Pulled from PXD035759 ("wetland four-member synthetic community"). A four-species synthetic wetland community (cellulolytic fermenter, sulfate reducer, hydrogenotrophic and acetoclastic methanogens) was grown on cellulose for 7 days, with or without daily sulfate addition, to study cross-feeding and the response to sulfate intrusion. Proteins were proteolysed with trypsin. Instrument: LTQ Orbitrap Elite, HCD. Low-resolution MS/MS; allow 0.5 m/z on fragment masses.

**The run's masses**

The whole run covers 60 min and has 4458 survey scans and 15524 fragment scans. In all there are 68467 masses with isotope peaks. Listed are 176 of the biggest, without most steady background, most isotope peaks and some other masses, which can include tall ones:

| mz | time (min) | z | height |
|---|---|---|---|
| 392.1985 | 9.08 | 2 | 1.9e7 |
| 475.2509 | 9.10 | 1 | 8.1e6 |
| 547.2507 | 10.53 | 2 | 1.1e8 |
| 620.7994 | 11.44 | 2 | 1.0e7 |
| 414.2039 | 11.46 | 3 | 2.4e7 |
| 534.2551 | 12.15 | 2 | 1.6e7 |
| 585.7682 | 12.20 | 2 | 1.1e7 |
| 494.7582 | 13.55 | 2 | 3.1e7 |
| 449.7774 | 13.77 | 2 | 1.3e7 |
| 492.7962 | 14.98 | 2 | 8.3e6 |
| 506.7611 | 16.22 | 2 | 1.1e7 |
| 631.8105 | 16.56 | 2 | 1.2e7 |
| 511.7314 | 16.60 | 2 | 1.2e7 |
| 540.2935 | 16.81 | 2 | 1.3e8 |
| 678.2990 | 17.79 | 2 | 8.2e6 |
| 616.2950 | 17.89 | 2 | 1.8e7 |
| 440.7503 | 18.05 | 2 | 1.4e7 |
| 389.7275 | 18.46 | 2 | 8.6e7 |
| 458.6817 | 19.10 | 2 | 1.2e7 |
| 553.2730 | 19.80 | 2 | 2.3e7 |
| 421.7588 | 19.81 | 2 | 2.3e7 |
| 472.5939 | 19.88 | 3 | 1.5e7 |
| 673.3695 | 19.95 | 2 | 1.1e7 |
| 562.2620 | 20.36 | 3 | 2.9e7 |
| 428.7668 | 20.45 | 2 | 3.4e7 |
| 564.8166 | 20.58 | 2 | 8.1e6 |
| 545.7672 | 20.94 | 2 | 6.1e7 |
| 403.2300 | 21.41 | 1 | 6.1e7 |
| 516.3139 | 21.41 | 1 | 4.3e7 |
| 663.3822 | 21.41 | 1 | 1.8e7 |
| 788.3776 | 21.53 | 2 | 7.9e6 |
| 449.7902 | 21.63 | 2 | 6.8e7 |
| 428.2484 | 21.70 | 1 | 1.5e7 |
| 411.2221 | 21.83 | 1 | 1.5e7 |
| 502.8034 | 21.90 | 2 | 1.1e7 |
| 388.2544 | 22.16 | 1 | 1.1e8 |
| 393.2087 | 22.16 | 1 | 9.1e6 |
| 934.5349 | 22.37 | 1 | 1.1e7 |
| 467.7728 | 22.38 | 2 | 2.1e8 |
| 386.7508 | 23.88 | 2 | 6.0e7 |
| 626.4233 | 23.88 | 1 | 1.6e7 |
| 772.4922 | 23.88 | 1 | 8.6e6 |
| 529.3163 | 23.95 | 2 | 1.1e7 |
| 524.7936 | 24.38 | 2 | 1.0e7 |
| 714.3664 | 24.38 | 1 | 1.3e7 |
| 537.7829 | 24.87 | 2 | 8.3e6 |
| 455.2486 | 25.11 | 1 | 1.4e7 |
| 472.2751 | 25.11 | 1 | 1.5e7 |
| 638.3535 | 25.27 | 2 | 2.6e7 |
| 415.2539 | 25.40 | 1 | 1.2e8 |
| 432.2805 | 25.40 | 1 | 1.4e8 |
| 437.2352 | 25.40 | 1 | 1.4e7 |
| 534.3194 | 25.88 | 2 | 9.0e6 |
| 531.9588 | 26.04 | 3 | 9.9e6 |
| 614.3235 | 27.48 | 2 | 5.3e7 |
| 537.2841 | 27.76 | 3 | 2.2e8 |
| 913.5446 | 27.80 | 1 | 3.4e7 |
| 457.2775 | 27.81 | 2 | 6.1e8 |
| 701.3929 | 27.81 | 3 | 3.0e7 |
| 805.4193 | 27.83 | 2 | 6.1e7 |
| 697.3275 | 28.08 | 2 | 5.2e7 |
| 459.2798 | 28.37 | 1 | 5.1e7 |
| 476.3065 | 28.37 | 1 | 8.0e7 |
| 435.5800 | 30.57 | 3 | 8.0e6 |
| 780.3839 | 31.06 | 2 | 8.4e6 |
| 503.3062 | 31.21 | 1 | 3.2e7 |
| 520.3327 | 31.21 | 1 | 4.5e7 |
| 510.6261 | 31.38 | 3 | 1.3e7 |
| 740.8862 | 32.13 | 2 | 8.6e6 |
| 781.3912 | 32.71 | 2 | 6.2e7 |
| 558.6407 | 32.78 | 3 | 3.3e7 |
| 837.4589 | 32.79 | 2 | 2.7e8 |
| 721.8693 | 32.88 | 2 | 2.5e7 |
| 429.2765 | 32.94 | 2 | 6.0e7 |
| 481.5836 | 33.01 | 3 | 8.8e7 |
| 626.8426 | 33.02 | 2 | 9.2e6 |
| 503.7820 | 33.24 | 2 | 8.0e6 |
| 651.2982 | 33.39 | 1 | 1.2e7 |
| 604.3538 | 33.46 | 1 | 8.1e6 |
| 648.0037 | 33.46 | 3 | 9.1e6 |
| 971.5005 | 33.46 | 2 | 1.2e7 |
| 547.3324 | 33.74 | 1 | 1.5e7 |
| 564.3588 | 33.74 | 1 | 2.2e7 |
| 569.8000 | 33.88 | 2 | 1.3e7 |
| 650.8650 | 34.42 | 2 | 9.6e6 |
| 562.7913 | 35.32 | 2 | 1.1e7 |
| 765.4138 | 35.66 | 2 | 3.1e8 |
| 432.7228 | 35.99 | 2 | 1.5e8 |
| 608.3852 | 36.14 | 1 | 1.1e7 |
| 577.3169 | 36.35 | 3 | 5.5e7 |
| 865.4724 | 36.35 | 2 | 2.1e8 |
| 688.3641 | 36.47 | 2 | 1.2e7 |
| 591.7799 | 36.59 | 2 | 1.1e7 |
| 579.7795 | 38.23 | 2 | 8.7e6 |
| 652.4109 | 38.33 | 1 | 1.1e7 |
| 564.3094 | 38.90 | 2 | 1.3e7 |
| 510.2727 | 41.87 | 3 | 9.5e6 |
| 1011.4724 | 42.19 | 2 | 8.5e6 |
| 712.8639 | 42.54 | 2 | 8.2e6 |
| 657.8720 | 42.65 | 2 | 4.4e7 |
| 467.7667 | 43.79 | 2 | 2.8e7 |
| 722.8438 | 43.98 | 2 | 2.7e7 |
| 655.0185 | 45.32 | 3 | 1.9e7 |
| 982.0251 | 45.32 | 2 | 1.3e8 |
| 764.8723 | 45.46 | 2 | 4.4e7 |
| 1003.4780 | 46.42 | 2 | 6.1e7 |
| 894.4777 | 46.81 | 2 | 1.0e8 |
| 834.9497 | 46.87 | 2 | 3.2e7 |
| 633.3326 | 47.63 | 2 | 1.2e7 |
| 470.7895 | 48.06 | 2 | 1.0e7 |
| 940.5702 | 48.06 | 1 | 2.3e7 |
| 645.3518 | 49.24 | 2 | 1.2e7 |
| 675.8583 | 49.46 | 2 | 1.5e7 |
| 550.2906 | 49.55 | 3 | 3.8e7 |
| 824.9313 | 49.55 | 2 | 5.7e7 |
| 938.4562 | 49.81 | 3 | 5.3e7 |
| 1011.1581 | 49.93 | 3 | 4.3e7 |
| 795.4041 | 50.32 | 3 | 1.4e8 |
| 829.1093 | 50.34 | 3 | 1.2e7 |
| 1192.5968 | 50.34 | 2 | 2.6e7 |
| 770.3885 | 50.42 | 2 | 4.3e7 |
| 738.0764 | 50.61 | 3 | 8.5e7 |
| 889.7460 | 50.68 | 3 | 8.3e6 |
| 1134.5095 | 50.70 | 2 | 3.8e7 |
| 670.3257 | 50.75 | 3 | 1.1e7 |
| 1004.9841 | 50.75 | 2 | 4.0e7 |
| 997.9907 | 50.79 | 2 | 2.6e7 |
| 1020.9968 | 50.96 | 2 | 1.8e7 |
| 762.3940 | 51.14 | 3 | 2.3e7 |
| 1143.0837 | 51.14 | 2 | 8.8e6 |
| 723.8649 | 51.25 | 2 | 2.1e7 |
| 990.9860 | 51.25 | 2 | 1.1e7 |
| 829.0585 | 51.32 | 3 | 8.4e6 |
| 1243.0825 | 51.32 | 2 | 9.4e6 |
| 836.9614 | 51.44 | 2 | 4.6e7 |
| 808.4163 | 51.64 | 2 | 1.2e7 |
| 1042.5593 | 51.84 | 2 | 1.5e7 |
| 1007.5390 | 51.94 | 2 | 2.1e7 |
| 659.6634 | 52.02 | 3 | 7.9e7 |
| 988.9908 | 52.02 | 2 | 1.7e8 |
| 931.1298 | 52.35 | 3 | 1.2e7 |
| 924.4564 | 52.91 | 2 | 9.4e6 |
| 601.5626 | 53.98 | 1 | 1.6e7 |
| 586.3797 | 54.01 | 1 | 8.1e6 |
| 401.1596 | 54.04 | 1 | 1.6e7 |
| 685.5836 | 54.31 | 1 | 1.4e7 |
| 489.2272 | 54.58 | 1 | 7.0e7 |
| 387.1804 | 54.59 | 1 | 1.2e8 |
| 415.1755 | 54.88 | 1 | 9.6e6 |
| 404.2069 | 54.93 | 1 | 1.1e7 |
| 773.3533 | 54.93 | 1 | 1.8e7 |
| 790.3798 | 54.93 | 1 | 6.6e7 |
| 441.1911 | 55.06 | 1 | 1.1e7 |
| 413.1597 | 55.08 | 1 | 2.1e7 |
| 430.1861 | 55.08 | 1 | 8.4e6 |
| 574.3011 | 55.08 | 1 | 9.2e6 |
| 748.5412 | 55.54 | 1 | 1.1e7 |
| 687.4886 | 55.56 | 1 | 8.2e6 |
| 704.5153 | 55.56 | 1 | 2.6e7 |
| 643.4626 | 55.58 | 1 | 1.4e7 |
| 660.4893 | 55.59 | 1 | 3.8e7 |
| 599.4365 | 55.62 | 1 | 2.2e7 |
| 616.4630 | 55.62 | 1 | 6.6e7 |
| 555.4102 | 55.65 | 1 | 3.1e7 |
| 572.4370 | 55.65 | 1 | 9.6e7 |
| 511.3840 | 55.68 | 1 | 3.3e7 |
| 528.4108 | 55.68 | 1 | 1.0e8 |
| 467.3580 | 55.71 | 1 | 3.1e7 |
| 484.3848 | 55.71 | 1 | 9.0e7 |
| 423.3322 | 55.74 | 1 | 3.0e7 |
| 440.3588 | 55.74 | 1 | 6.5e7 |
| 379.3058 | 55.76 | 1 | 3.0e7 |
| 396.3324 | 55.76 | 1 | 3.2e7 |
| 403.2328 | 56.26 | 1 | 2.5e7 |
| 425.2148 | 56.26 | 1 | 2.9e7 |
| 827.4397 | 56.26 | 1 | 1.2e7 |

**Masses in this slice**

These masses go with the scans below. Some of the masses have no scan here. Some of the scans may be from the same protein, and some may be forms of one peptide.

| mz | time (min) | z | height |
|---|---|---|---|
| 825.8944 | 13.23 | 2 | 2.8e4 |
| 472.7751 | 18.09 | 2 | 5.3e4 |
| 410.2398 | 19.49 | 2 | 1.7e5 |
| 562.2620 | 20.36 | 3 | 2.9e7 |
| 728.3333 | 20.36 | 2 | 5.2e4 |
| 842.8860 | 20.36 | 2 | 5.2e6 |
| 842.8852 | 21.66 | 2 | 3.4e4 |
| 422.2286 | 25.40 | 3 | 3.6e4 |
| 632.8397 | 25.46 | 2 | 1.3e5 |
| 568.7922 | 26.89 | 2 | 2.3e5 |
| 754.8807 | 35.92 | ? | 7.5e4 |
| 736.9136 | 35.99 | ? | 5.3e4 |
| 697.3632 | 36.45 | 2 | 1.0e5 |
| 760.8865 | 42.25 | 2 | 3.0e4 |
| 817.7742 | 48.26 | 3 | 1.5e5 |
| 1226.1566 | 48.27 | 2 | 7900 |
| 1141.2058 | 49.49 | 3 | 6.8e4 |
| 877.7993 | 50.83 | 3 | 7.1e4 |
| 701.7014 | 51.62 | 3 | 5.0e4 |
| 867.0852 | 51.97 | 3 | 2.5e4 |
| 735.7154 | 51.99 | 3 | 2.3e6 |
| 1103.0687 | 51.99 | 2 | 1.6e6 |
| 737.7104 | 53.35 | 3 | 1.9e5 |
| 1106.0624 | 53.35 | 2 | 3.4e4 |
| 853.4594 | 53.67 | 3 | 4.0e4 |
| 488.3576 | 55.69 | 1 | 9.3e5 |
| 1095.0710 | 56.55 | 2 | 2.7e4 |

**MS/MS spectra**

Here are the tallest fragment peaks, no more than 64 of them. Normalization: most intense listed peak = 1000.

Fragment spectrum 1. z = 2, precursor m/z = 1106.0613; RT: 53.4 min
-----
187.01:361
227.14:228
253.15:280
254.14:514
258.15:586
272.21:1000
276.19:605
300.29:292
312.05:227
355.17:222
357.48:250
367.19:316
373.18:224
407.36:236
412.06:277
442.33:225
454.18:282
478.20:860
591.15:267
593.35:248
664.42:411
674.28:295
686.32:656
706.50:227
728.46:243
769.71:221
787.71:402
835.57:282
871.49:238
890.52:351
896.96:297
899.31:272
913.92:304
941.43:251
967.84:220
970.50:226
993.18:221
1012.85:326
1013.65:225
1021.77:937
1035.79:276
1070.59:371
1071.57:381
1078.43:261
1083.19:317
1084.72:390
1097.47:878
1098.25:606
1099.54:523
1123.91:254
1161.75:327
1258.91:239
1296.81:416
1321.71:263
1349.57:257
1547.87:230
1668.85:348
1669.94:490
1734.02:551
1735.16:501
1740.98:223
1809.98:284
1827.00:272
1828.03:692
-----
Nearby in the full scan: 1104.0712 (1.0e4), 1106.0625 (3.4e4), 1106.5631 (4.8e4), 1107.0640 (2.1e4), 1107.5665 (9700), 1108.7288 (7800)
Peak identities: none
Call: not identified

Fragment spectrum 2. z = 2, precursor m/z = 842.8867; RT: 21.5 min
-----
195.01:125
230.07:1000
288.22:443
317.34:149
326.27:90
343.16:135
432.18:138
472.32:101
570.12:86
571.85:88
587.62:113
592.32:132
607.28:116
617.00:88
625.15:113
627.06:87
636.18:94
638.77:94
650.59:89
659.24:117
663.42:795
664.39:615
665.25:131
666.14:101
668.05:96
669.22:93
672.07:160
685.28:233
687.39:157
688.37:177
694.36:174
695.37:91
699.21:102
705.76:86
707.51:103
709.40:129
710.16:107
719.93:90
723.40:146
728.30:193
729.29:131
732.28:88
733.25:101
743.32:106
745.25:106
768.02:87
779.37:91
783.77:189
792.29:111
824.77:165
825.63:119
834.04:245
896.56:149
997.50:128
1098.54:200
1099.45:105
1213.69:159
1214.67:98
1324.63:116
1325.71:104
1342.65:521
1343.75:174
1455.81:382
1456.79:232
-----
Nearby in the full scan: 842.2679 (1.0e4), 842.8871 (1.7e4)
Peak identities: 432.18 = y3; 694.36 = y5; 896.56 = y7; 997.50 = y8; 1098.54 = y9; 1213.69 = y10; 607.28 = y10^2+; 1342.65 = y11; 672.07 = y11^2+; 1455.81 = y12; 728.30 = y12^2+; 230.07 = b2; 343.16 = b3; 472.32 = b4; 688.37 = b6; 1324.63 = y11-18; 326.27 = b3-17; 834.04 = parent-18^2+; 695.37 = y5 13C; 1099.45 = y9 13C; 1214.67 = y10 13C; 1325.71 = y11-18 13C; 1343.75 = y11 13C; 1456.79 = y12 13C
Call: TQIEDTTSDFDREK
Match confidence: 99%
Protein: Chaperonin GroEL (groEL, B8I5W0)

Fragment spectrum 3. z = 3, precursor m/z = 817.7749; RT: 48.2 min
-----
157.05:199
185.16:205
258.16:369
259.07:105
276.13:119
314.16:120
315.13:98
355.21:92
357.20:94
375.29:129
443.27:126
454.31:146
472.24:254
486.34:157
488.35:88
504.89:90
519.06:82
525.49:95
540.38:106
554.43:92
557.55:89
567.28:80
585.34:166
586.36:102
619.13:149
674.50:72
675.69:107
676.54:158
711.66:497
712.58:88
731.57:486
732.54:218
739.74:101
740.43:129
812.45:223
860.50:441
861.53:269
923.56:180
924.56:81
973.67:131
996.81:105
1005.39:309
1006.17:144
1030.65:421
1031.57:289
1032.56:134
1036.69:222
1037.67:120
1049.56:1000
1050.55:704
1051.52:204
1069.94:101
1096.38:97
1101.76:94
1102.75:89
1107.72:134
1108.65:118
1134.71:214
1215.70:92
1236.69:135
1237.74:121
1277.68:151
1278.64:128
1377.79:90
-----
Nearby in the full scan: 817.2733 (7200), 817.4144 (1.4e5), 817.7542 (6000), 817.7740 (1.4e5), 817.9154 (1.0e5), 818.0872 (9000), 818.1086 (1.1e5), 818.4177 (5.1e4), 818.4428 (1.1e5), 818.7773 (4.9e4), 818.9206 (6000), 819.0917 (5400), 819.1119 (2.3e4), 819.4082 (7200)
Peak identities: 276.13 = y2; 375.29 = y3; 488.35 = y4; 674.50 = y6; 731.57 = y7; 860.50 = y8; 1030.65 = y10; 1101.76 = y11; 1215.70 = y12; 1005.39 = y19^2+; 1069.94 = y20^2+; 185.16 = b2; 314.16 = b3; 443.27 = b4; 540.38 = b5; 923.56 = b8; 1036.69 = b9; 519.06 = b9^2+; 1107.72 = b10; 554.43 = b10^2+; 1236.69 = b11; 619.13 = b11^2+; 711.66 = b13^2+; 258.16 = y2-18; 973.67 = y9 or b19-18^2+; 732.54 = y7 13C; 861.53 = y8 13C; 924.56 = b8 13C; 1031.57 = y10 13C; 1037.67 = b9 13C; 1108.65 = b10 13C; 1237.74 = b11 13C
Call: ALEEPVRQIAENAGLEGSVIVEK
Match confidence: 99%
Protein: Chaperonin GroEL (groEL, B8I5W0)

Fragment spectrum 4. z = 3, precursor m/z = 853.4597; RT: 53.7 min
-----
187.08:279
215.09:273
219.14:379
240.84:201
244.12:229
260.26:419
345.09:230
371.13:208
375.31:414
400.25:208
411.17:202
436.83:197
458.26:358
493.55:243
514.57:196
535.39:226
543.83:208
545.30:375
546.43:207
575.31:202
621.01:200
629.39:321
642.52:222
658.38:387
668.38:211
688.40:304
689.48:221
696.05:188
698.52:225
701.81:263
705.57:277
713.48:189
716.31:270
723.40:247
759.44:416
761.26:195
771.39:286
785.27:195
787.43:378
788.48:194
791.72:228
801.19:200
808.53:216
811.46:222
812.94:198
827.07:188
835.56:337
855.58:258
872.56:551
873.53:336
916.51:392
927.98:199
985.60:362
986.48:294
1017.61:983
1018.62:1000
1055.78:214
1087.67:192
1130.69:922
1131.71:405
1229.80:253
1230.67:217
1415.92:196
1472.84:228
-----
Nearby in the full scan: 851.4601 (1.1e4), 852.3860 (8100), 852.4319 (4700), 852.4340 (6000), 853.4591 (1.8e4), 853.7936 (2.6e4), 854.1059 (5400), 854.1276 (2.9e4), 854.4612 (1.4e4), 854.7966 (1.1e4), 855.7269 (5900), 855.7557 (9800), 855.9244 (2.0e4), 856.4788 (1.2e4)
Peak identities: 260.26 = y2; 375.31 = y3; 545.30 = y5; 658.38 = y6; 916.51 = y8; 1017.61 = y9; 1130.69 = y10; 1229.80 = y11; 1415.92 = y13; 1472.84 = y14; 219.14 = b2; 575.31 = b5; 688.40 = b6; 759.44 = b7; 872.56 = b8; 436.83 = b8^2+; 985.60 = b9; 543.83 = b10^2+; 771.39 = b15^2+; 855.58 = b8-17; 787.43 = y7 or y15^2+; 873.53 = b8 13C; 1131.71 = y10 13C; 1230.67 = y11 13C
Call: AM(+15.99)LQDIAILTGGEVITEELGLDLK
Match confidence: 99%
Protein: Chaperonin GroEL (groEL, B8I5W0)

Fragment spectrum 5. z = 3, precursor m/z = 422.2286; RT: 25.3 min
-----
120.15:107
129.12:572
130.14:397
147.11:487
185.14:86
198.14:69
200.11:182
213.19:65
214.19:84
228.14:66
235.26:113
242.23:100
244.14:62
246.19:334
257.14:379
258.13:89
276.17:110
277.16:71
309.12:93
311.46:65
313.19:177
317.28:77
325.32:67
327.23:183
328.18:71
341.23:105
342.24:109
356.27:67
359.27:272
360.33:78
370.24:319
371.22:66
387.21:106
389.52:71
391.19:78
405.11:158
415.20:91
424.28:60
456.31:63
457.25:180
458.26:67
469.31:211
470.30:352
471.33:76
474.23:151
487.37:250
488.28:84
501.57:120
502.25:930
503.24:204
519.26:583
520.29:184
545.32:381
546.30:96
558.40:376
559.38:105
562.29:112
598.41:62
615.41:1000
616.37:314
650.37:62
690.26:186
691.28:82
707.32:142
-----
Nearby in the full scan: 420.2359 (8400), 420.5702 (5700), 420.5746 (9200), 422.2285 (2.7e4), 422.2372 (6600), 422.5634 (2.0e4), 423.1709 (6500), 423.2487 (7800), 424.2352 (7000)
Peak identities: 147.11 = y1; 246.19 = y2; 359.27 = y3; 487.37 = y4; 244.14 = y4^2+; 558.40 = y5; 615.41 = y6; 276.17 = b2; 519.26 = b4; 650.37 = b5; 707.32 = b6; 129.12 = y1-18; 228.14 = y2-18; 341.23 = y3-18; 342.24 = y3-17; 469.31 = y4-18; 470.30 = y4-17; 598.41 = y6-17; 387.21 = b3-18; 502.25 = b4-17; 120.15 = imm F; 360.33 = y3 13C; 471.33 = y4-17 13C; 488.28 = y4 13C; 503.24 = b4-17 13C; 520.29 = b4 13C; 559.38 = y5 13C; 616.37 = y6 13C
Call: KFENMGAQLVK
Match confidence: 99%
Protein: Chaperonin GroEL (groEL, B8I5W0)

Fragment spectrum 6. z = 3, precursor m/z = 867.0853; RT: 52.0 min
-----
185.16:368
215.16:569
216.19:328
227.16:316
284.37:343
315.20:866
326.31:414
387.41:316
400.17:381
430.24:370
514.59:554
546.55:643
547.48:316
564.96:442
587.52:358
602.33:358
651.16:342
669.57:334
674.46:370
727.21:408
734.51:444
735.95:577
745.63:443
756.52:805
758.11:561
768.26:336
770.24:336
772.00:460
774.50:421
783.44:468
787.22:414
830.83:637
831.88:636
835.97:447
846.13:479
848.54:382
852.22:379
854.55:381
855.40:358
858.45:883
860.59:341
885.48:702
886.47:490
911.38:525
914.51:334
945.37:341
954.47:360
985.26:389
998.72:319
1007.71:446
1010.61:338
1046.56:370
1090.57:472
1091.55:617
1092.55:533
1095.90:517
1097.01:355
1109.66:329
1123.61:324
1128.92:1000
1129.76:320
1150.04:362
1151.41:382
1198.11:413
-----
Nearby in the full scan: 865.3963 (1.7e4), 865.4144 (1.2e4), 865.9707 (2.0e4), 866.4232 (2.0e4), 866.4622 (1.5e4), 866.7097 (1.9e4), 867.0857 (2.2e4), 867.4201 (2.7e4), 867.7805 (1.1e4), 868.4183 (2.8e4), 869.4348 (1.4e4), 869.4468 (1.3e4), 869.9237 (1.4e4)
Peak identities: 315.20 = y3; 430.24 = y4; 756.52 = y8; 885.48 = y9; 998.72 = y10; 954.47 = y17^2+; 1046.56 = y19^2+; 886.47 = y9 13C
Call: GMGFDALNEKYIDM(+15.99)IEGGIVDPAK
Match confidence: 60%
Could also be: GM(+15.99)GFDALNEKYIDMIEGGIVDPAK - 30%
Localization is not certain.
Protein: Chaperonin GroEL (groEL, B8I5W0)

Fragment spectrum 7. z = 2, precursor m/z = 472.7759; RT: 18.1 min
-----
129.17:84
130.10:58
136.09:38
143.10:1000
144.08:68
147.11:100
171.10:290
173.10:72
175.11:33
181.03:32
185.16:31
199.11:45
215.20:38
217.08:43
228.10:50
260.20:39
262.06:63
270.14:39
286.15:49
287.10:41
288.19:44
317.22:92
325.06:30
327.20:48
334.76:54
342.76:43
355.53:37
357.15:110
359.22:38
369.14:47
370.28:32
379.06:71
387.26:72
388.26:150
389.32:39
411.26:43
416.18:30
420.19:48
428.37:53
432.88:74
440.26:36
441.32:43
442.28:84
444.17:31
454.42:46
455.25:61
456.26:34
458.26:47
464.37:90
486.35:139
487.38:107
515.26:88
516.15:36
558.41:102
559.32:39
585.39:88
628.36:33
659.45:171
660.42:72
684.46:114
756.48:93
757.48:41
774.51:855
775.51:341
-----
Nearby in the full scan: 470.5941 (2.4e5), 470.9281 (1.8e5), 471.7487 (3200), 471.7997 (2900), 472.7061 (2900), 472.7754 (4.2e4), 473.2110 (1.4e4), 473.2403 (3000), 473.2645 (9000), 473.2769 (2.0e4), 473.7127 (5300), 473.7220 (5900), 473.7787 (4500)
Peak identities: 147.11 = y1; 260.20 = y2; 317.22 = y3; 388.26 = y4; 487.38 = y5; 558.41 = y6; 659.45 = y7; 774.51 = y8; 171.10 = b2; 286.15 = b3; 387.26 = b4; 458.26 = b5; 628.36 = b7; 129.17 = y1-18; 756.48 = y8-18; 369.14 = b4-18; 440.26 = b5-18; 143.10 = a2; 359.22 = a4; 389.32 = y4 13C; 559.32 = y6 13C; 660.42 = y7 13C; 775.51 = y8 13C
Call: AVDTAVAGIK
Match confidence: 99%
Protein: Chaperonin GroEL (groEL, B8I5W0)

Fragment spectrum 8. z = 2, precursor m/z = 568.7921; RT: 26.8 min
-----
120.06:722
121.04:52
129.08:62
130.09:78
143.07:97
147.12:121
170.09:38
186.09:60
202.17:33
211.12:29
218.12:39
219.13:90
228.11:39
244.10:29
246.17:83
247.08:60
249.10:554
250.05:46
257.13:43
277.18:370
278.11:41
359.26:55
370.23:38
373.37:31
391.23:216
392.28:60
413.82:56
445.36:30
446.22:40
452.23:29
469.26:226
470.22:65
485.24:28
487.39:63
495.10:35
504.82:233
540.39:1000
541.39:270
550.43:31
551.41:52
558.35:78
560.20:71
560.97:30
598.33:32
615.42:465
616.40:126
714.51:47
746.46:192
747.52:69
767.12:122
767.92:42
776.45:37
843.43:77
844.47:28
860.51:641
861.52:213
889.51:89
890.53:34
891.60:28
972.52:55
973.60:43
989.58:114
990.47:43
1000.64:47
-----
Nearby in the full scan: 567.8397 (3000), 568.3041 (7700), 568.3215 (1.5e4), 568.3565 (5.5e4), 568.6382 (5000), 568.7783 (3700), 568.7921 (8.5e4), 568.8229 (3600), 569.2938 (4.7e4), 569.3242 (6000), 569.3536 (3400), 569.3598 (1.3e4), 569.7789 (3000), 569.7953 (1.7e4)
Against scan 5, this peptide measures about 128.09 Da lighter. Recurring here: that scan's y1, y2, y3, y4, y5 and y6. Moved by the same mass: scan 5's b4 to 391.23 (b3 here).
Peak identities: 147.12 = y1; 246.17 = y2; 359.26 = y3; 487.39 = y4; 558.35 = y5; 615.42 = y6; 746.46 = y7; 860.51 = y8; 989.58 = y9; 277.18 = b2; 391.23 = b3; 990.47 = b9; 129.08 = y1-18; 130.09 = y1-17; 228.11 = y2-18; 469.26 = y4-18; 598.33 = y6-17; 843.43 = y8-17; 249.10 = a2; 392.28 = b3 13C; 470.22 = y4-18 13C; 616.40 = y6 13C; 747.52 = y7 13C; 844.47 = y8-17 13C; 861.52 = y8 13C
Call: FENMGAQLVK
Match confidence: 99%
Protein: Chaperonin GroEL (groEL, B8I5W0)

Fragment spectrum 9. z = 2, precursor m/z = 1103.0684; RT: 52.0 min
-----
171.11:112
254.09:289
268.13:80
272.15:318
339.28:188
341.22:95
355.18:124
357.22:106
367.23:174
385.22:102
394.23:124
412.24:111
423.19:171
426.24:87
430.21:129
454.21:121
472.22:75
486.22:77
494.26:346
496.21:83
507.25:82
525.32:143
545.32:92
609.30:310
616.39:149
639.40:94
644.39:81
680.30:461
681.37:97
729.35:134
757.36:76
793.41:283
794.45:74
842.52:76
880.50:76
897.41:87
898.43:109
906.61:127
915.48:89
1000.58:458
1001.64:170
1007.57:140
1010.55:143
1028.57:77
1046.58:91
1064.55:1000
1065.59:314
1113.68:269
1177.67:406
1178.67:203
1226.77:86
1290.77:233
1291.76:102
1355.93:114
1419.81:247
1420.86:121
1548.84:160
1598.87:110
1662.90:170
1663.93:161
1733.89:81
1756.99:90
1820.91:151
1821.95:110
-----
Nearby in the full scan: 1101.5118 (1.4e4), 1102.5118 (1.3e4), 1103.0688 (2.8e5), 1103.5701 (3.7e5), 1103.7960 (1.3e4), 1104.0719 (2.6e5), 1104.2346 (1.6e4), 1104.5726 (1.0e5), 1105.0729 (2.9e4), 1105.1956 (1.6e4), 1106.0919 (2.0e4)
Peak identities: 423.19 = y3; 494.26 = y4; 609.30 = y5; 680.30 = y6; 793.41 = y7; 906.61 = y8; 1007.57 = y9; 1064.55 = y10; 1177.67 = y11; 1290.77 = y12; 1419.81 = y13; 1548.84 = y14; 1662.90 = y15; 1733.89 = y16; 1820.91 = y17; 171.11 = b2; 272.15 = b3; 385.22 = b4; 472.22 = b5; 915.48 = b9; 1028.57 = b10; 1046.58 = y10-18; 254.09 = b3-18; 367.23 = b4-18; 454.21 = b5-18; 525.32 = b6-18; 639.40 = b7-18; 897.41 = b9-18; 898.43 = b9-17; 1010.55 = b10-18; 357.22 = a4; 1000.58 = a10; 1113.68 = a11; 681.37 = y6 13C; 794.45 = y7 13C; 1065.59 = y10 13C; 1178.67 = y11 13C; 1291.76 = y12 13C; 1420.86 = y13 13C; 1663.93 = y15 13C; 1821.95 = y17 13C
Call: VATISANEELIGTLIADAM(+15.99)EK
Match confidence: 99%
Protein: Chaperonin GroEL (groEL, B8I5W0)

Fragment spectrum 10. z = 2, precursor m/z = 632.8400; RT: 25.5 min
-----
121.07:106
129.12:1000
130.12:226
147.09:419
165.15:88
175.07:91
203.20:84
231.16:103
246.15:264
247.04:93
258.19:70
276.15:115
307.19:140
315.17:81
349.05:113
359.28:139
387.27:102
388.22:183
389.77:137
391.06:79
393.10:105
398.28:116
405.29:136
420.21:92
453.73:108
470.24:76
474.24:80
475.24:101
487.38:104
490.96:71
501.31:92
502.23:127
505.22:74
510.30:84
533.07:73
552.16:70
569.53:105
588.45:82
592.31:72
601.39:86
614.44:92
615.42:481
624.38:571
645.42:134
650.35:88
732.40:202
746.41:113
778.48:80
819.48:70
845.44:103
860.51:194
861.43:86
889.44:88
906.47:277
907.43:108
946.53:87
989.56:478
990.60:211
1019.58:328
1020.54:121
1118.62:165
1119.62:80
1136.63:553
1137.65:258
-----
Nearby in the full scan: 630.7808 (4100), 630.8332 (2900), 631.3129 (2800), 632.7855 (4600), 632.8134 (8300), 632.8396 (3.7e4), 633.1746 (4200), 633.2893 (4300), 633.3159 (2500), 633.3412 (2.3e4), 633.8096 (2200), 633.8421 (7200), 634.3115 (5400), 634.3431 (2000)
Same neutral mass as scan 5, at another charge and at about the same time. Recurring here: scan 5's b2, b5, y1, y2, y3, y4 and y6.
Peak identities: 147.09 = y1; 246.15 = y2; 359.28 = y3; 487.38 = y4; 615.42 = y6; 746.41 = y7; 860.51 = y8; 989.56 = y9; 1136.63 = y10; 276.15 = b2; 405.29 = b3; 650.35 = b5; 778.48 = b7; 389.77 = b7^2+; 906.47 = b8; 1019.58 = b9; 1118.62 = b10; 129.12 = y1-18; 470.24 = y4-17; 258.19 = b2-18; 387.27 = b3-18; 388.22 = b3-17; 501.31 = b4-18; 502.23 = b4-17; 889.44 = b8-17; 861.43 = y8 13C; 907.43 = b8 13C; 990.60 = y9 13C; 1020.54 = b9 13C; 1137.65 = y10 13C
Call: KFENMGAQLVK
Match confidence: 99%
Protein: Chaperonin GroEL (groEL, B8I5W0)

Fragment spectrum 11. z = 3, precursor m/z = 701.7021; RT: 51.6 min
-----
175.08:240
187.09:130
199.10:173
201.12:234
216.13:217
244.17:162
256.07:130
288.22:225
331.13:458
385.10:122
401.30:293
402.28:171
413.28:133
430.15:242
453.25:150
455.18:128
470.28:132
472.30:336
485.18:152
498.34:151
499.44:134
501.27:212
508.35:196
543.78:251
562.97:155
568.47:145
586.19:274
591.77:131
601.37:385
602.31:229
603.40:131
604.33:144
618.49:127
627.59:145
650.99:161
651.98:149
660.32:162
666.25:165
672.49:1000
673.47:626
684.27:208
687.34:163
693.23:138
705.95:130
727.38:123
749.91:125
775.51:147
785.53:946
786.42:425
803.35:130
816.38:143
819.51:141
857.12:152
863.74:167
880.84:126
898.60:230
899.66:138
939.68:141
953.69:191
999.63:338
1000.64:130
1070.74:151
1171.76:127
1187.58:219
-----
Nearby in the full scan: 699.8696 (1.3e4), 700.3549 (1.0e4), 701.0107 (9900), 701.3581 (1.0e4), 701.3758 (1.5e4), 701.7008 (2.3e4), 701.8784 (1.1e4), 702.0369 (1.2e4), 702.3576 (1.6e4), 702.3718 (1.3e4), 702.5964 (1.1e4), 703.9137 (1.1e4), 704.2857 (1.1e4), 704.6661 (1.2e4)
Peak identities: 175.08 = y1; 288.22 = y2; 401.30 = y3; 201.12 = y3^2+; 472.30 = y4; 601.37 = y5; 672.49 = y6; 785.53 = y7; 898.60 = y8; 999.63 = y9; 1070.74 = y10; 1171.76 = y11; 687.34 = y13^2+; 216.13 = b2; 331.13 = b3; 430.15 = b4; 501.27 = b5; 816.38 = b17^2+; 199.10 = b2-17; 508.35 = b11-18^2+; 543.78 = b12-18^2+; 650.99 = b14-18^2+; 803.35 = a9; 786.42 = y7 13C; 899.66 = y8 13C; 1000.64 = y9 13C
Call: TNDVAGDGTTTATLLAQ(+0.98)AIIR
Match confidence: 99%
Protein: Chaperonin GroEL (groEL, B8I5W0)

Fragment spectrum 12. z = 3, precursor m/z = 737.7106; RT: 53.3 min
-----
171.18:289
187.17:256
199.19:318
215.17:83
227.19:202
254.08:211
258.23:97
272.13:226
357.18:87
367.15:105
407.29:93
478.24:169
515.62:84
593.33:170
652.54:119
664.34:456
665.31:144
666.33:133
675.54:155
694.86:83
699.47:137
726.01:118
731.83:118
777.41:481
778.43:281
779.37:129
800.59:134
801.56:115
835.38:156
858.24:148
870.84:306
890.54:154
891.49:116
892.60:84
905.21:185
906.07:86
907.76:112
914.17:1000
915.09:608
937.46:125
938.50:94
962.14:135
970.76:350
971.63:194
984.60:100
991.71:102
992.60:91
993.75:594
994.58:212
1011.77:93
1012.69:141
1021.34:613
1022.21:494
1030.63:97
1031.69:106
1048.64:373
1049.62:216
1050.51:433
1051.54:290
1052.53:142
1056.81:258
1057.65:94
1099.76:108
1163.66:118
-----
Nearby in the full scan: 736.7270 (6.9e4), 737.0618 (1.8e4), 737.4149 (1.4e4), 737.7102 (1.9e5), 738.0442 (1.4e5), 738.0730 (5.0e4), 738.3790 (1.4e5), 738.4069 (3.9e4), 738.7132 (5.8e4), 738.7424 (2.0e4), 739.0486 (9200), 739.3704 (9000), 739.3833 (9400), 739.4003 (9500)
Peak identities: 407.29 = y3; 478.24 = y4; 593.33 = y5; 664.34 = y6; 777.41 = y7; 890.54 = y8; 1048.64 = y10; 870.84 = y16^2+; 914.17 = y17^2+; 970.76 = y18^2+; 1021.34 = y19^2+; 1056.81 = y20^2+; 171.18 = b2; 272.13 = b3; 937.46 = b9; 1050.51 = b10; 1163.66 = b11; 258.23 = y2-18; 652.54 = b13-18^2+; 731.83 = parent-18^3+; 665.31 = y6 13C; 778.43 = y7 13C; 938.50 = b9 13C; 1049.62 = y10 13C; 1051.54 = b10 13C
Call: VATISANEELIGTLIADAMEK and a sodium ion in place of a proton (+21.982 Da), position not fixed by the fragments
Match confidence: 90%
Protein: Chaperonin GroEL (groEL, B8I5W0)

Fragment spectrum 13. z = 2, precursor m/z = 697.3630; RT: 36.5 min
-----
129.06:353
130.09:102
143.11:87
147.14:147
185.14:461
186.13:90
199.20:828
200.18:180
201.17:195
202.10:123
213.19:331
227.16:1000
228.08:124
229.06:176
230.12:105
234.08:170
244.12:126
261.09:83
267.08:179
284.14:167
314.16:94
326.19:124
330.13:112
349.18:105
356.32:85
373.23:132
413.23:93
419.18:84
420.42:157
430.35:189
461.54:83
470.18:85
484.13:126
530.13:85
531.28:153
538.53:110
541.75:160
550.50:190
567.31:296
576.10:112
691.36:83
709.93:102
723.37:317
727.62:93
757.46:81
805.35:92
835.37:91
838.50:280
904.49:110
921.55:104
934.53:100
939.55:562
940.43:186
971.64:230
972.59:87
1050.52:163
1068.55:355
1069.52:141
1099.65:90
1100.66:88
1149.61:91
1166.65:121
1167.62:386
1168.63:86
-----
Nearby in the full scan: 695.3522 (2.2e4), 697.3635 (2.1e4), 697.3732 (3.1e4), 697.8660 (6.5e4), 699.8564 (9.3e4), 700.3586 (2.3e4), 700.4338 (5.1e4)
Peak identities: 147.14 = y1; 234.08 = y2; 349.18 = y3; 420.42 = y4; 567.31 = y5; 723.37 = y7; 838.50 = y8; 939.55 = y9; 1068.55 = y10; 1167.62 = y11; 227.16 = b2; 326.19 = b3; 129.06 = y1-18; 1050.52 = y10-18; 1149.61 = y11-18; 199.20 = a2; 940.43 = y9 13C; 1069.52 = y10 13C; 1168.63 = y11 13C
Call: LLVETN(+0.98)GVFADSK
Match confidence: 99%
Protein: Xylose isomerase domain protein TIM barrel (Ccel_0500, B8I6J0)

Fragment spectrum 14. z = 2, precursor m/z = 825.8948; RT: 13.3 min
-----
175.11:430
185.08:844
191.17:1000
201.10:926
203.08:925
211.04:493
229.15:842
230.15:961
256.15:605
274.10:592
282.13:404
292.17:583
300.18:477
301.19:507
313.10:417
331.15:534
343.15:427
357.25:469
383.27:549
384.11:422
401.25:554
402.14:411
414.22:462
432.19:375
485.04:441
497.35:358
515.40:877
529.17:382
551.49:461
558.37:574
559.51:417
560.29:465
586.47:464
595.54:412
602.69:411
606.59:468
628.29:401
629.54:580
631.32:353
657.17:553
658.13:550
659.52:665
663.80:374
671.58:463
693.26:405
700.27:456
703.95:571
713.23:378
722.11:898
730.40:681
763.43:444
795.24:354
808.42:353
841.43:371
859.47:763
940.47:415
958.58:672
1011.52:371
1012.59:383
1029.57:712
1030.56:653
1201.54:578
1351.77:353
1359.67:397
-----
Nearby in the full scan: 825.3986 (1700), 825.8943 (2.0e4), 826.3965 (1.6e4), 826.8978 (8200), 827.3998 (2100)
Peak identities: 191.17 = y2; 292.17 = y3; 693.26 = y8; 1351.77 = y14; 229.15 = b2; 300.18 = b3; 401.25 = b4; 859.47 = b8; 958.58 = b9; 1029.57 = b10; 1201.54 = b12; 1359.67 = b14; 383.27 = b4-18; 841.43 = b8-18; 940.47 = b9-18; 1011.52 = b10-18; 201.10 = a2
Call: EVATKTNDVAGDGTTTA
Match confidence: 99%
Protein: Chaperonin GroEL (groEL, B8I5W0)

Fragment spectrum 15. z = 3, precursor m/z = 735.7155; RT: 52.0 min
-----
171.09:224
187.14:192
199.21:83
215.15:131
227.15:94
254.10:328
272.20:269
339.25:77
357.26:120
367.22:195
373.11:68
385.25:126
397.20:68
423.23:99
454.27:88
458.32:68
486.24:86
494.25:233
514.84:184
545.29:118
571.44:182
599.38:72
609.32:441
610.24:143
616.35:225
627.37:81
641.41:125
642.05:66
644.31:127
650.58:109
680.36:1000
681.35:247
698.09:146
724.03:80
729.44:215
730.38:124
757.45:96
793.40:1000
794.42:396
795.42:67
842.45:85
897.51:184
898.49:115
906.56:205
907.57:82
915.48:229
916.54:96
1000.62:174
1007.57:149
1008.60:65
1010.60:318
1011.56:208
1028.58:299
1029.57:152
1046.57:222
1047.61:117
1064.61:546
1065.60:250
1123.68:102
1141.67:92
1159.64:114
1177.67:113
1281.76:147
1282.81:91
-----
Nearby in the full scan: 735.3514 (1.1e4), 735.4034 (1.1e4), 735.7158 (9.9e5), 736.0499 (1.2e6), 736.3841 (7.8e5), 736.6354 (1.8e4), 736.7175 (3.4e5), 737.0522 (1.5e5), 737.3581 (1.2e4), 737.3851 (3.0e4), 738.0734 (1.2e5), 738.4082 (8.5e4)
The same neutral mass as scan 9, at another charge and at about the same time. Shared peaks include that scan's y4, y5, y6, y7, y8, y9, y10 and y11.
Peak identities: 423.23 = y3; 494.25 = y4; 609.32 = y5; 680.36 = y6; 793.40 = y7; 397.20 = y7^2+; 906.56 = y8; 1007.57 = y9; 1064.61 = y10; 1177.67 = y11; 171.09 = b2; 272.20 = b3; 385.25 = b4; 915.48 = b9; 458.32 = b9^2+; 1028.58 = b10; 514.84 = b10^2+; 1141.67 = b11; 571.44 = b11^2+; 650.58 = b13^2+; 1046.57 = y10-18; 1159.64 = y11-18; 254.10 = b3-18; 367.22 = b4-18; 454.27 = b5-18; 897.51 = b9-18; 1010.60 = b10-18; 1123.68 = b11-18; 641.41 = b13-18^2+; 698.09 = b14-18^2+; 357.26 = a4; 610.24 = y5 13C; 681.35 = y6 13C; 794.42 = y7 13C; 907.57 = y8 13C; 916.54 = b9 13C; 1008.60 = y9 13C; 1011.56 = b10-18 13C; 1029.57 = b10 13C; 1047.61 = y10-18 13C; 1065.60 = y10 13C
Call: VATISANEELIGTLIADAM(+15.99)EK
Match confidence: 99%
Protein: Chaperonin GroEL (groEL, B8I5W0)

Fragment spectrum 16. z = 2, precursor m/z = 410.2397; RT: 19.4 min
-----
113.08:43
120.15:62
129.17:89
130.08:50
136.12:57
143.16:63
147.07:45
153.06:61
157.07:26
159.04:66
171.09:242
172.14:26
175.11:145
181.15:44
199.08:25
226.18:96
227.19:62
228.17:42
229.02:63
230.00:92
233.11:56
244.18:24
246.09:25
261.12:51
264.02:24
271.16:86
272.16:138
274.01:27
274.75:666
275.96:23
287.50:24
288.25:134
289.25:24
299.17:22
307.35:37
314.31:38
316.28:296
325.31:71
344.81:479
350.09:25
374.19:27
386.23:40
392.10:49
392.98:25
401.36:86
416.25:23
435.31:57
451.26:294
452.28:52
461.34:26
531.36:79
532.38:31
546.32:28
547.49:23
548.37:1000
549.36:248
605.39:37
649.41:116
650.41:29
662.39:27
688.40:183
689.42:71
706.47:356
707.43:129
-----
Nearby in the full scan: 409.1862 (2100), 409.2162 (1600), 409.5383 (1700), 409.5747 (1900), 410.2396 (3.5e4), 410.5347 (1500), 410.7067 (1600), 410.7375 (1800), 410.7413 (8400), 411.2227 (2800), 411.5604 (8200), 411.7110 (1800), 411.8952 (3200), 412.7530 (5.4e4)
Peak identities: 175.11 = y1; 288.25 = y2; 451.26 = y3; 548.37 = y4; 274.75 = y4^2+; 649.41 = y5; 706.47 = y6; 171.09 = b2; 272.16 = b3; 271.16 = y2-17; 531.36 = y4-17; 316.28 = y5-18^2+; 688.40 = y6-18; 344.81 = y6-18^2+; 153.06 = b2-18; 143.16 = a2; 244.18 = a3; 401.36 = parent-18^2+; 136.12 = imm Y; 452.28 = y3 13C; 549.36 = y4 13C; 650.41 = y5 13C; 707.43 = y6 13C
Call: LGTPYIR
Match confidence: 99%
Protein: Xylose isomerase domain protein TIM barrel (Ccel_0500, B8I6J0)

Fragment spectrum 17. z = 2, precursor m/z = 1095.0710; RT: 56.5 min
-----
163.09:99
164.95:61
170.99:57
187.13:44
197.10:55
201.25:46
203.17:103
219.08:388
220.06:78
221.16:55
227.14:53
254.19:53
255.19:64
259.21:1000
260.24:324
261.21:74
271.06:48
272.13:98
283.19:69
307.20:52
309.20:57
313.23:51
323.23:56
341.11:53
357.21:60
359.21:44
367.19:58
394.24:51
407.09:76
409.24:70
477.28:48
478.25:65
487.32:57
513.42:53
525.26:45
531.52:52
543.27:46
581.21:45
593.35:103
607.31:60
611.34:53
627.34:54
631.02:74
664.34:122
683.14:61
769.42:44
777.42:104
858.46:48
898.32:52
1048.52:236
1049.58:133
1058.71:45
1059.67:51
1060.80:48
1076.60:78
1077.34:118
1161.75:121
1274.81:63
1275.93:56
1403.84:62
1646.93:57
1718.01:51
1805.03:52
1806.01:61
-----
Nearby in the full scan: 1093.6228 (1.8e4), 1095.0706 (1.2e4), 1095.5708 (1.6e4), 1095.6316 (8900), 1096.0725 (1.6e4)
Compared with scan 9, this peptide measures about 15.99 Da lighter. Shared peaks include scan 9's b2 and b3. Moved by the same mass: scan 9's y3 to 407.09, y4 to 478.25, y5 to 593.35, y6 to 664.34, y7 to 777.42.
Peak identities: 407.09 = y3; 478.25 = y4; 593.35 = y5; 664.34 = y6; 777.42 = y7; 1048.52 = y10; 1161.75 = y11; 1274.81 = y12; 1403.84 = y13; 1646.93 = y15; 1718.01 = y16; 1805.03 = y17; 170.99 = b2; 272.13 = b3; 543.27 = b6; 259.21 = y2-17; 254.19 = b3-18; 367.19 = b4-18; 525.26 = b6-18; 769.42 = b8-17; 898.32 = b9-17; 357.21 = a4; 1049.58 = y10 13C; 1275.93 = y12 13C; 1806.01 = y17 13C
Call: VATISANEELIGTLIADAMEK
Match confidence: 99%
Protein: Chaperonin GroEL (groEL, B8I5W0)

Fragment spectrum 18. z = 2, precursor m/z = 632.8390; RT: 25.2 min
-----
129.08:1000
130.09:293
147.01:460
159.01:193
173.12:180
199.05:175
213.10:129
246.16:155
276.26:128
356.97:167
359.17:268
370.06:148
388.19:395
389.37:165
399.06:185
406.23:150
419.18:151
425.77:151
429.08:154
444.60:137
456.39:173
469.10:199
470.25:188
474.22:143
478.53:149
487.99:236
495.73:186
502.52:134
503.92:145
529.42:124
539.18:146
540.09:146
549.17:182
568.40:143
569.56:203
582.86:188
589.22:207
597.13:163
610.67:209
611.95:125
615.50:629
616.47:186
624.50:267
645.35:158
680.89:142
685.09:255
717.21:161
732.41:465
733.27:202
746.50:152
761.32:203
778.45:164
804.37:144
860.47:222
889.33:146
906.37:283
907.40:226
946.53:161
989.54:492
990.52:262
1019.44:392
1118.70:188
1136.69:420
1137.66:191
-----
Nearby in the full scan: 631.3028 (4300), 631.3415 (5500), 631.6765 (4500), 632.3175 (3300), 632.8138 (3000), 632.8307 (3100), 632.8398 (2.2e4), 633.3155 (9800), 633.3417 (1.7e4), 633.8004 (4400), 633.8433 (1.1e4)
Same neutral mass as scan 5, in a different charge state and at about the same time. The peaks in common include that scan's b2, y1, y2, y3 and y6.
Peak identities: 147.01 = y1; 246.16 = y2; 359.17 = y3; 615.50 = y6; 746.50 = y7; 860.47 = y8; 989.54 = y9; 1136.69 = y10; 276.26 = b2; 778.45 = b7; 906.37 = b8; 1019.44 = b9; 1118.70 = b10; 129.08 = y1-18; 388.19 = b3-17; 761.32 = b7-17; 889.33 = b8-17; 616.47 = y6 13C; 990.52 = y9 13C; 1137.66 = y10 13C
Call: KFENMGAQLVK
Match confidence: 99%
Protein: Chaperonin GroEL (groEL, B8I5W0)

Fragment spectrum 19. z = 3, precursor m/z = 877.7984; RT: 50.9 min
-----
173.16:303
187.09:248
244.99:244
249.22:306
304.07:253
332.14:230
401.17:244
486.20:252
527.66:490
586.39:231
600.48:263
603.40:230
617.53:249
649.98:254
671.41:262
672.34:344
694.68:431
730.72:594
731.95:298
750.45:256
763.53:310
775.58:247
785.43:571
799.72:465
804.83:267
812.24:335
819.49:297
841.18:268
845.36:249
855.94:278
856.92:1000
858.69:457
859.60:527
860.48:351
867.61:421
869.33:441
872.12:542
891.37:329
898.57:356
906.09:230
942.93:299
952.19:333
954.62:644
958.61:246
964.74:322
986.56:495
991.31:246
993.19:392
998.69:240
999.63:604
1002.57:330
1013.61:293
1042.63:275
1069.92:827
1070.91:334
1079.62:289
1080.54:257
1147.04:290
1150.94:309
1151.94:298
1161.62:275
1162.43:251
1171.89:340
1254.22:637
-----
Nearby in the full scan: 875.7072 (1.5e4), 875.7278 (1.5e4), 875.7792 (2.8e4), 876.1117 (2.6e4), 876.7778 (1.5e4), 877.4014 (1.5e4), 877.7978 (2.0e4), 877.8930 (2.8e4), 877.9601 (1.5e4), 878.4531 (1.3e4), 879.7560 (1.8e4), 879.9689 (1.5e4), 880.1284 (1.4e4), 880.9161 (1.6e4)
Compared with scan 11, the neutral mass is about 528.29 Da heavier. Shared peaks include scan 11's y6, y7, y8, y9 and y11. Moved by the same mass: scan 11's b3 to 859.60 (b8 here), b4 to 958.61 (b9 here).
Peak identities: 672.34 = y6; 785.43 = y7; 898.57 = y8; 999.63 = y9; 1171.89 = y11; 586.39 = y11^2+; 859.60 = b8; 958.61 = b9; 730.72 = b15^2+; 867.61 = b18^2+; 671.41 = b14-18^2+; 401.17 = b4 or y3; 872.12 = parent-18^3+; 860.48 = b8 13C
Call: EVATKTNDVAGDGTTTATLLAQ(+0.98)AIIR
Match confidence: 65%
Protein: Chaperonin GroEL (groEL, B8I5W0), if the peptide is right

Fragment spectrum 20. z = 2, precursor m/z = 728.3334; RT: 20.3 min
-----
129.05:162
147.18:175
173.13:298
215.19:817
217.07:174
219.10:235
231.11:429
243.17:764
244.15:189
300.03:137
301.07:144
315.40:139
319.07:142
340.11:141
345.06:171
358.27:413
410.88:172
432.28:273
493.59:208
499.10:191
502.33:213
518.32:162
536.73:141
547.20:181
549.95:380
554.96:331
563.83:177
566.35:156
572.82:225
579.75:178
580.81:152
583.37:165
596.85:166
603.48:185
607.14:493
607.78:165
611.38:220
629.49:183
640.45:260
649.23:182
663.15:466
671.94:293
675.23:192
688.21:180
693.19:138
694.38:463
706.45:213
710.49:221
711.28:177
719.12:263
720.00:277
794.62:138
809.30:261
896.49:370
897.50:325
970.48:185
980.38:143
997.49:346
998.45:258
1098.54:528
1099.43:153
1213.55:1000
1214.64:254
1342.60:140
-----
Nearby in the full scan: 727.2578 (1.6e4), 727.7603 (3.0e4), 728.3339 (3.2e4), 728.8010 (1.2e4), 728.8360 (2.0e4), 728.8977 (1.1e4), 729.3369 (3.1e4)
Against scan 2, the neutral mass is about 229.11 Da lighter. Shared peaks include scan 2's y5, y7, y8, y9, y10, y10^2+, y11 and y11^2+. Moved by the same mass: scan 2's b4 to 243.17 (b2 here).
Peak identities: 147.18 = y1; 432.28 = y3; 547.20 = y4; 694.38 = y5; 809.30 = y6; 896.49 = y7; 997.49 = y8; 1098.54 = y9; 549.95 = y9^2+; 1213.55 = y10; 607.14 = y10^2+; 1342.60 = y11; 671.94 = y11^2+; 243.17 = b2; 358.27 = b3; 129.05 = y1-18; 340.11 = b3-18; 215.19 = a2; 998.45 = y8 13C; 1099.43 = y9 13C; 1214.64 = y10 13C
Call: IEDTTSDFDREK
Match confidence: 99%
Protein: Chaperonin GroEL (groEL, B8I5W0)

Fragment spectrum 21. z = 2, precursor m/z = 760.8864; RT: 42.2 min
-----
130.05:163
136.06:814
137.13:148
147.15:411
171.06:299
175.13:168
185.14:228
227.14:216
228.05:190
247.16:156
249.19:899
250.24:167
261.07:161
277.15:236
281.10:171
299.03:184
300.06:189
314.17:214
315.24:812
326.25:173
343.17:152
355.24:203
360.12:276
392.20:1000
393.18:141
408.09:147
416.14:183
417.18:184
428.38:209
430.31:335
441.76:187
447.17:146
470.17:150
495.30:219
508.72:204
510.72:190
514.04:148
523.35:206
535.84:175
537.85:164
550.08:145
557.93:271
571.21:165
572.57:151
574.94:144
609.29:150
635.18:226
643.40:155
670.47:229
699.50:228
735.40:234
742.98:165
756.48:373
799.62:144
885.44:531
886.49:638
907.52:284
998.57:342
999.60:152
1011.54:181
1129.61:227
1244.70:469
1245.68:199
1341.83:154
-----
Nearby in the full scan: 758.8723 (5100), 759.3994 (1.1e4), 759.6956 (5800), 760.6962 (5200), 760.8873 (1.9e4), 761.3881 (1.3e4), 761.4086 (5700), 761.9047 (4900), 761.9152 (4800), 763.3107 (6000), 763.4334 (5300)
Peak identities: 147.15 = y1; 315.24 = y3; 430.31 = y4; 699.50 = y7; 756.48 = y8; 885.44 = y9; 998.57 = y10; 1129.61 = y11; 1244.70 = y12; 277.15 = b2; 392.20 = b3; 523.35 = b4; 249.19 = a2; 495.30 = a4; 393.18 = b3 13C; 999.60 = y10 13C; 1245.68 = y12 13C
Call: YIDMIEGGIVDPAK
Match confidence: 99%
Protein: Chaperonin GroEL (groEL, B8I5W0)

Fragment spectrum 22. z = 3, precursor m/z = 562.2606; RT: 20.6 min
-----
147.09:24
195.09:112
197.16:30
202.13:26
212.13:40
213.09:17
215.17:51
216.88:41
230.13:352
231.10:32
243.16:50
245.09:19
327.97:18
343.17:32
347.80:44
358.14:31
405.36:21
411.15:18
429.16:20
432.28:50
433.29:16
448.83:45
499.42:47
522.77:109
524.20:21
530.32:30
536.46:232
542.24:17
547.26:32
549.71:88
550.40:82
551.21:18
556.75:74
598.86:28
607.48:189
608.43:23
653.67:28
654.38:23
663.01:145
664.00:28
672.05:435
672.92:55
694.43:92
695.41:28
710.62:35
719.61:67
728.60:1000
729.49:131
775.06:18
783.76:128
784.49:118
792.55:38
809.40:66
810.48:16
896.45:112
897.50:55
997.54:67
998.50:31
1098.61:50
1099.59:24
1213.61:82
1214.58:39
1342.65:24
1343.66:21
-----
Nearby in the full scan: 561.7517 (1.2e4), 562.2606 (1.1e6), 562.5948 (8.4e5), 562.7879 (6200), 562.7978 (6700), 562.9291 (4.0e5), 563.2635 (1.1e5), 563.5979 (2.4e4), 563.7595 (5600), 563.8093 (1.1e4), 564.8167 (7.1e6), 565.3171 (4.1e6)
Same neutral mass as scan 2, at another charge. Shared peaks include scan 2's y7, y8, y9, y10, y10^2+, y11, y11^2+ and y12^2+.
Peak identities: 147.09 = y1; 432.28 = y3; 216.88 = y3^2+; 547.26 = y4; 694.43 = y5; 347.80 = y5^2+; 809.40 = y6; 896.45 = y7; 448.83 = y7^2+; 997.54 = y8; 499.42 = y8^2+; 1098.61 = y9; 549.71 = y9^2+; 1213.61 = y10; 607.48 = y10^2+; 1342.65 = y11; 672.05 = y11^2+; 728.60 = y12^2+; 792.55 = y13^2+; 230.13 = b2; 343.17 = b3; 530.32 = y4-17; 663.01 = y11-18^2+; 522.77 = y13-18^3+; 212.13 = b2-18; 202.13 = a2; 783.76 = y13-18^2+ or y13-17^2+; 433.29 = y3 13C; 695.41 = y5 13C; 810.48 = y6 13C; 897.50 = y7 13C; 998.50 = y8 13C; 1099.59 = y9 13C; 1214.58 = y10 13C; 1343.66 = y11 13C
Call: TQIEDTTSDFDREK
Match confidence: 99%
Protein: Chaperonin GroEL (groEL, B8I5W0)

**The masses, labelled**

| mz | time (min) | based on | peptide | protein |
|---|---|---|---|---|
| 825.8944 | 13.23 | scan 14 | EVATKTNDVAGDGTTTA | groEL |
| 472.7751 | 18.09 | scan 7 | AVDTAVAGIK | groEL |
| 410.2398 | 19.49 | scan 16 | LGTPYIR | Xylose isomerase domain protein TIM barrel (B8I6J0) |
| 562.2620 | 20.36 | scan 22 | TQIEDTTSDFDREK | groEL |
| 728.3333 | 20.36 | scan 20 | IEDTTSDFDREK | groEL |
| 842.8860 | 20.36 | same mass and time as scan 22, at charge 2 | TQIEDTTSDFDREK | groEL |
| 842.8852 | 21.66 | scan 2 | TQIEDTTSDFDREK | groEL |
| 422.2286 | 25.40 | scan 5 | KFENMGAQLVK | groEL |
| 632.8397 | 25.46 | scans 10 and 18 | KFENMGAQLVK | groEL |
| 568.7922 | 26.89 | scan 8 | FENMGAQLVK | groEL |
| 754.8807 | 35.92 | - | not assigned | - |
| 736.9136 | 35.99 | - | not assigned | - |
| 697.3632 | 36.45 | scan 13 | LLVETN(+0.98)GVFADSK | Xylose isomerase domain protein TIM barrel (B8I6J0) |
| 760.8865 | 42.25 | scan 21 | YIDMIEGGIVDPAK | groEL |
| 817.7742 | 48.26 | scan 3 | ALEEPVRQIAENAGLEGSVIVEK | groEL |
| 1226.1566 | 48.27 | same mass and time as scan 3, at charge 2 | ALEEPVRQIAENAGLEGSVIVEK | groEL |
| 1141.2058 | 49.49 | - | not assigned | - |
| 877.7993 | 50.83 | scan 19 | EVATKTNDVAGDGTTTATLLAQ(+0.98)AIIR (uncertain) | groEL, if the peptide is right |
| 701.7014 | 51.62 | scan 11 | TNDVAGDGTTTATLLAQ(+0.98)AIIR | groEL |
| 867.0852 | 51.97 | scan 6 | GMGFDALNEKYIDM(+15.99)IEGGIVDPAK (site uncertain) | groEL |
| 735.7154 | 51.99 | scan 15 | VATISANEELIGTLIADAM(+15.99)EK | groEL |
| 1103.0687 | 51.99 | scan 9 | VATISANEELIGTLIADAM(+15.99)EK | groEL |
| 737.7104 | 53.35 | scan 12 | VATISANEELIGTLIADAMEK plus a sodium ion in place of a proton (+21.982 Da), site not determined | groEL |
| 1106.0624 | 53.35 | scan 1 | not assigned | - |
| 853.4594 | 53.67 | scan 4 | AM(+15.99)LQDIAILTGGEVITEELGLDLK | groEL |
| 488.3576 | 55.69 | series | probably an ethoxylated polymer, in a series with steps of C2H4O | - |
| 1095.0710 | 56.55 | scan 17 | VATISANEELIGTLIADAMEK | groEL |

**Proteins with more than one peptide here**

- Scans 2, 3, 4, 5, 6, 7, 8, 9, 10, 11, 12, 14, 15, 17, 18, 20, 21 and 22: 12 peptides of Chaperonin GroEL (groEL, B8I5W0). These scans cover residues 64-100, 122-131, 146-166, 285-308, 349-362, 445-467 and 474-497 of its 543 residues. Scan 19 may belong here too.
- Scans 13 and 16: 2 peptides of Xylose isomerase domain protein TIM barrel (Ccel_0500, B8I6J0). These scans cover residues 98-104 and 139-151 of its 266 residues.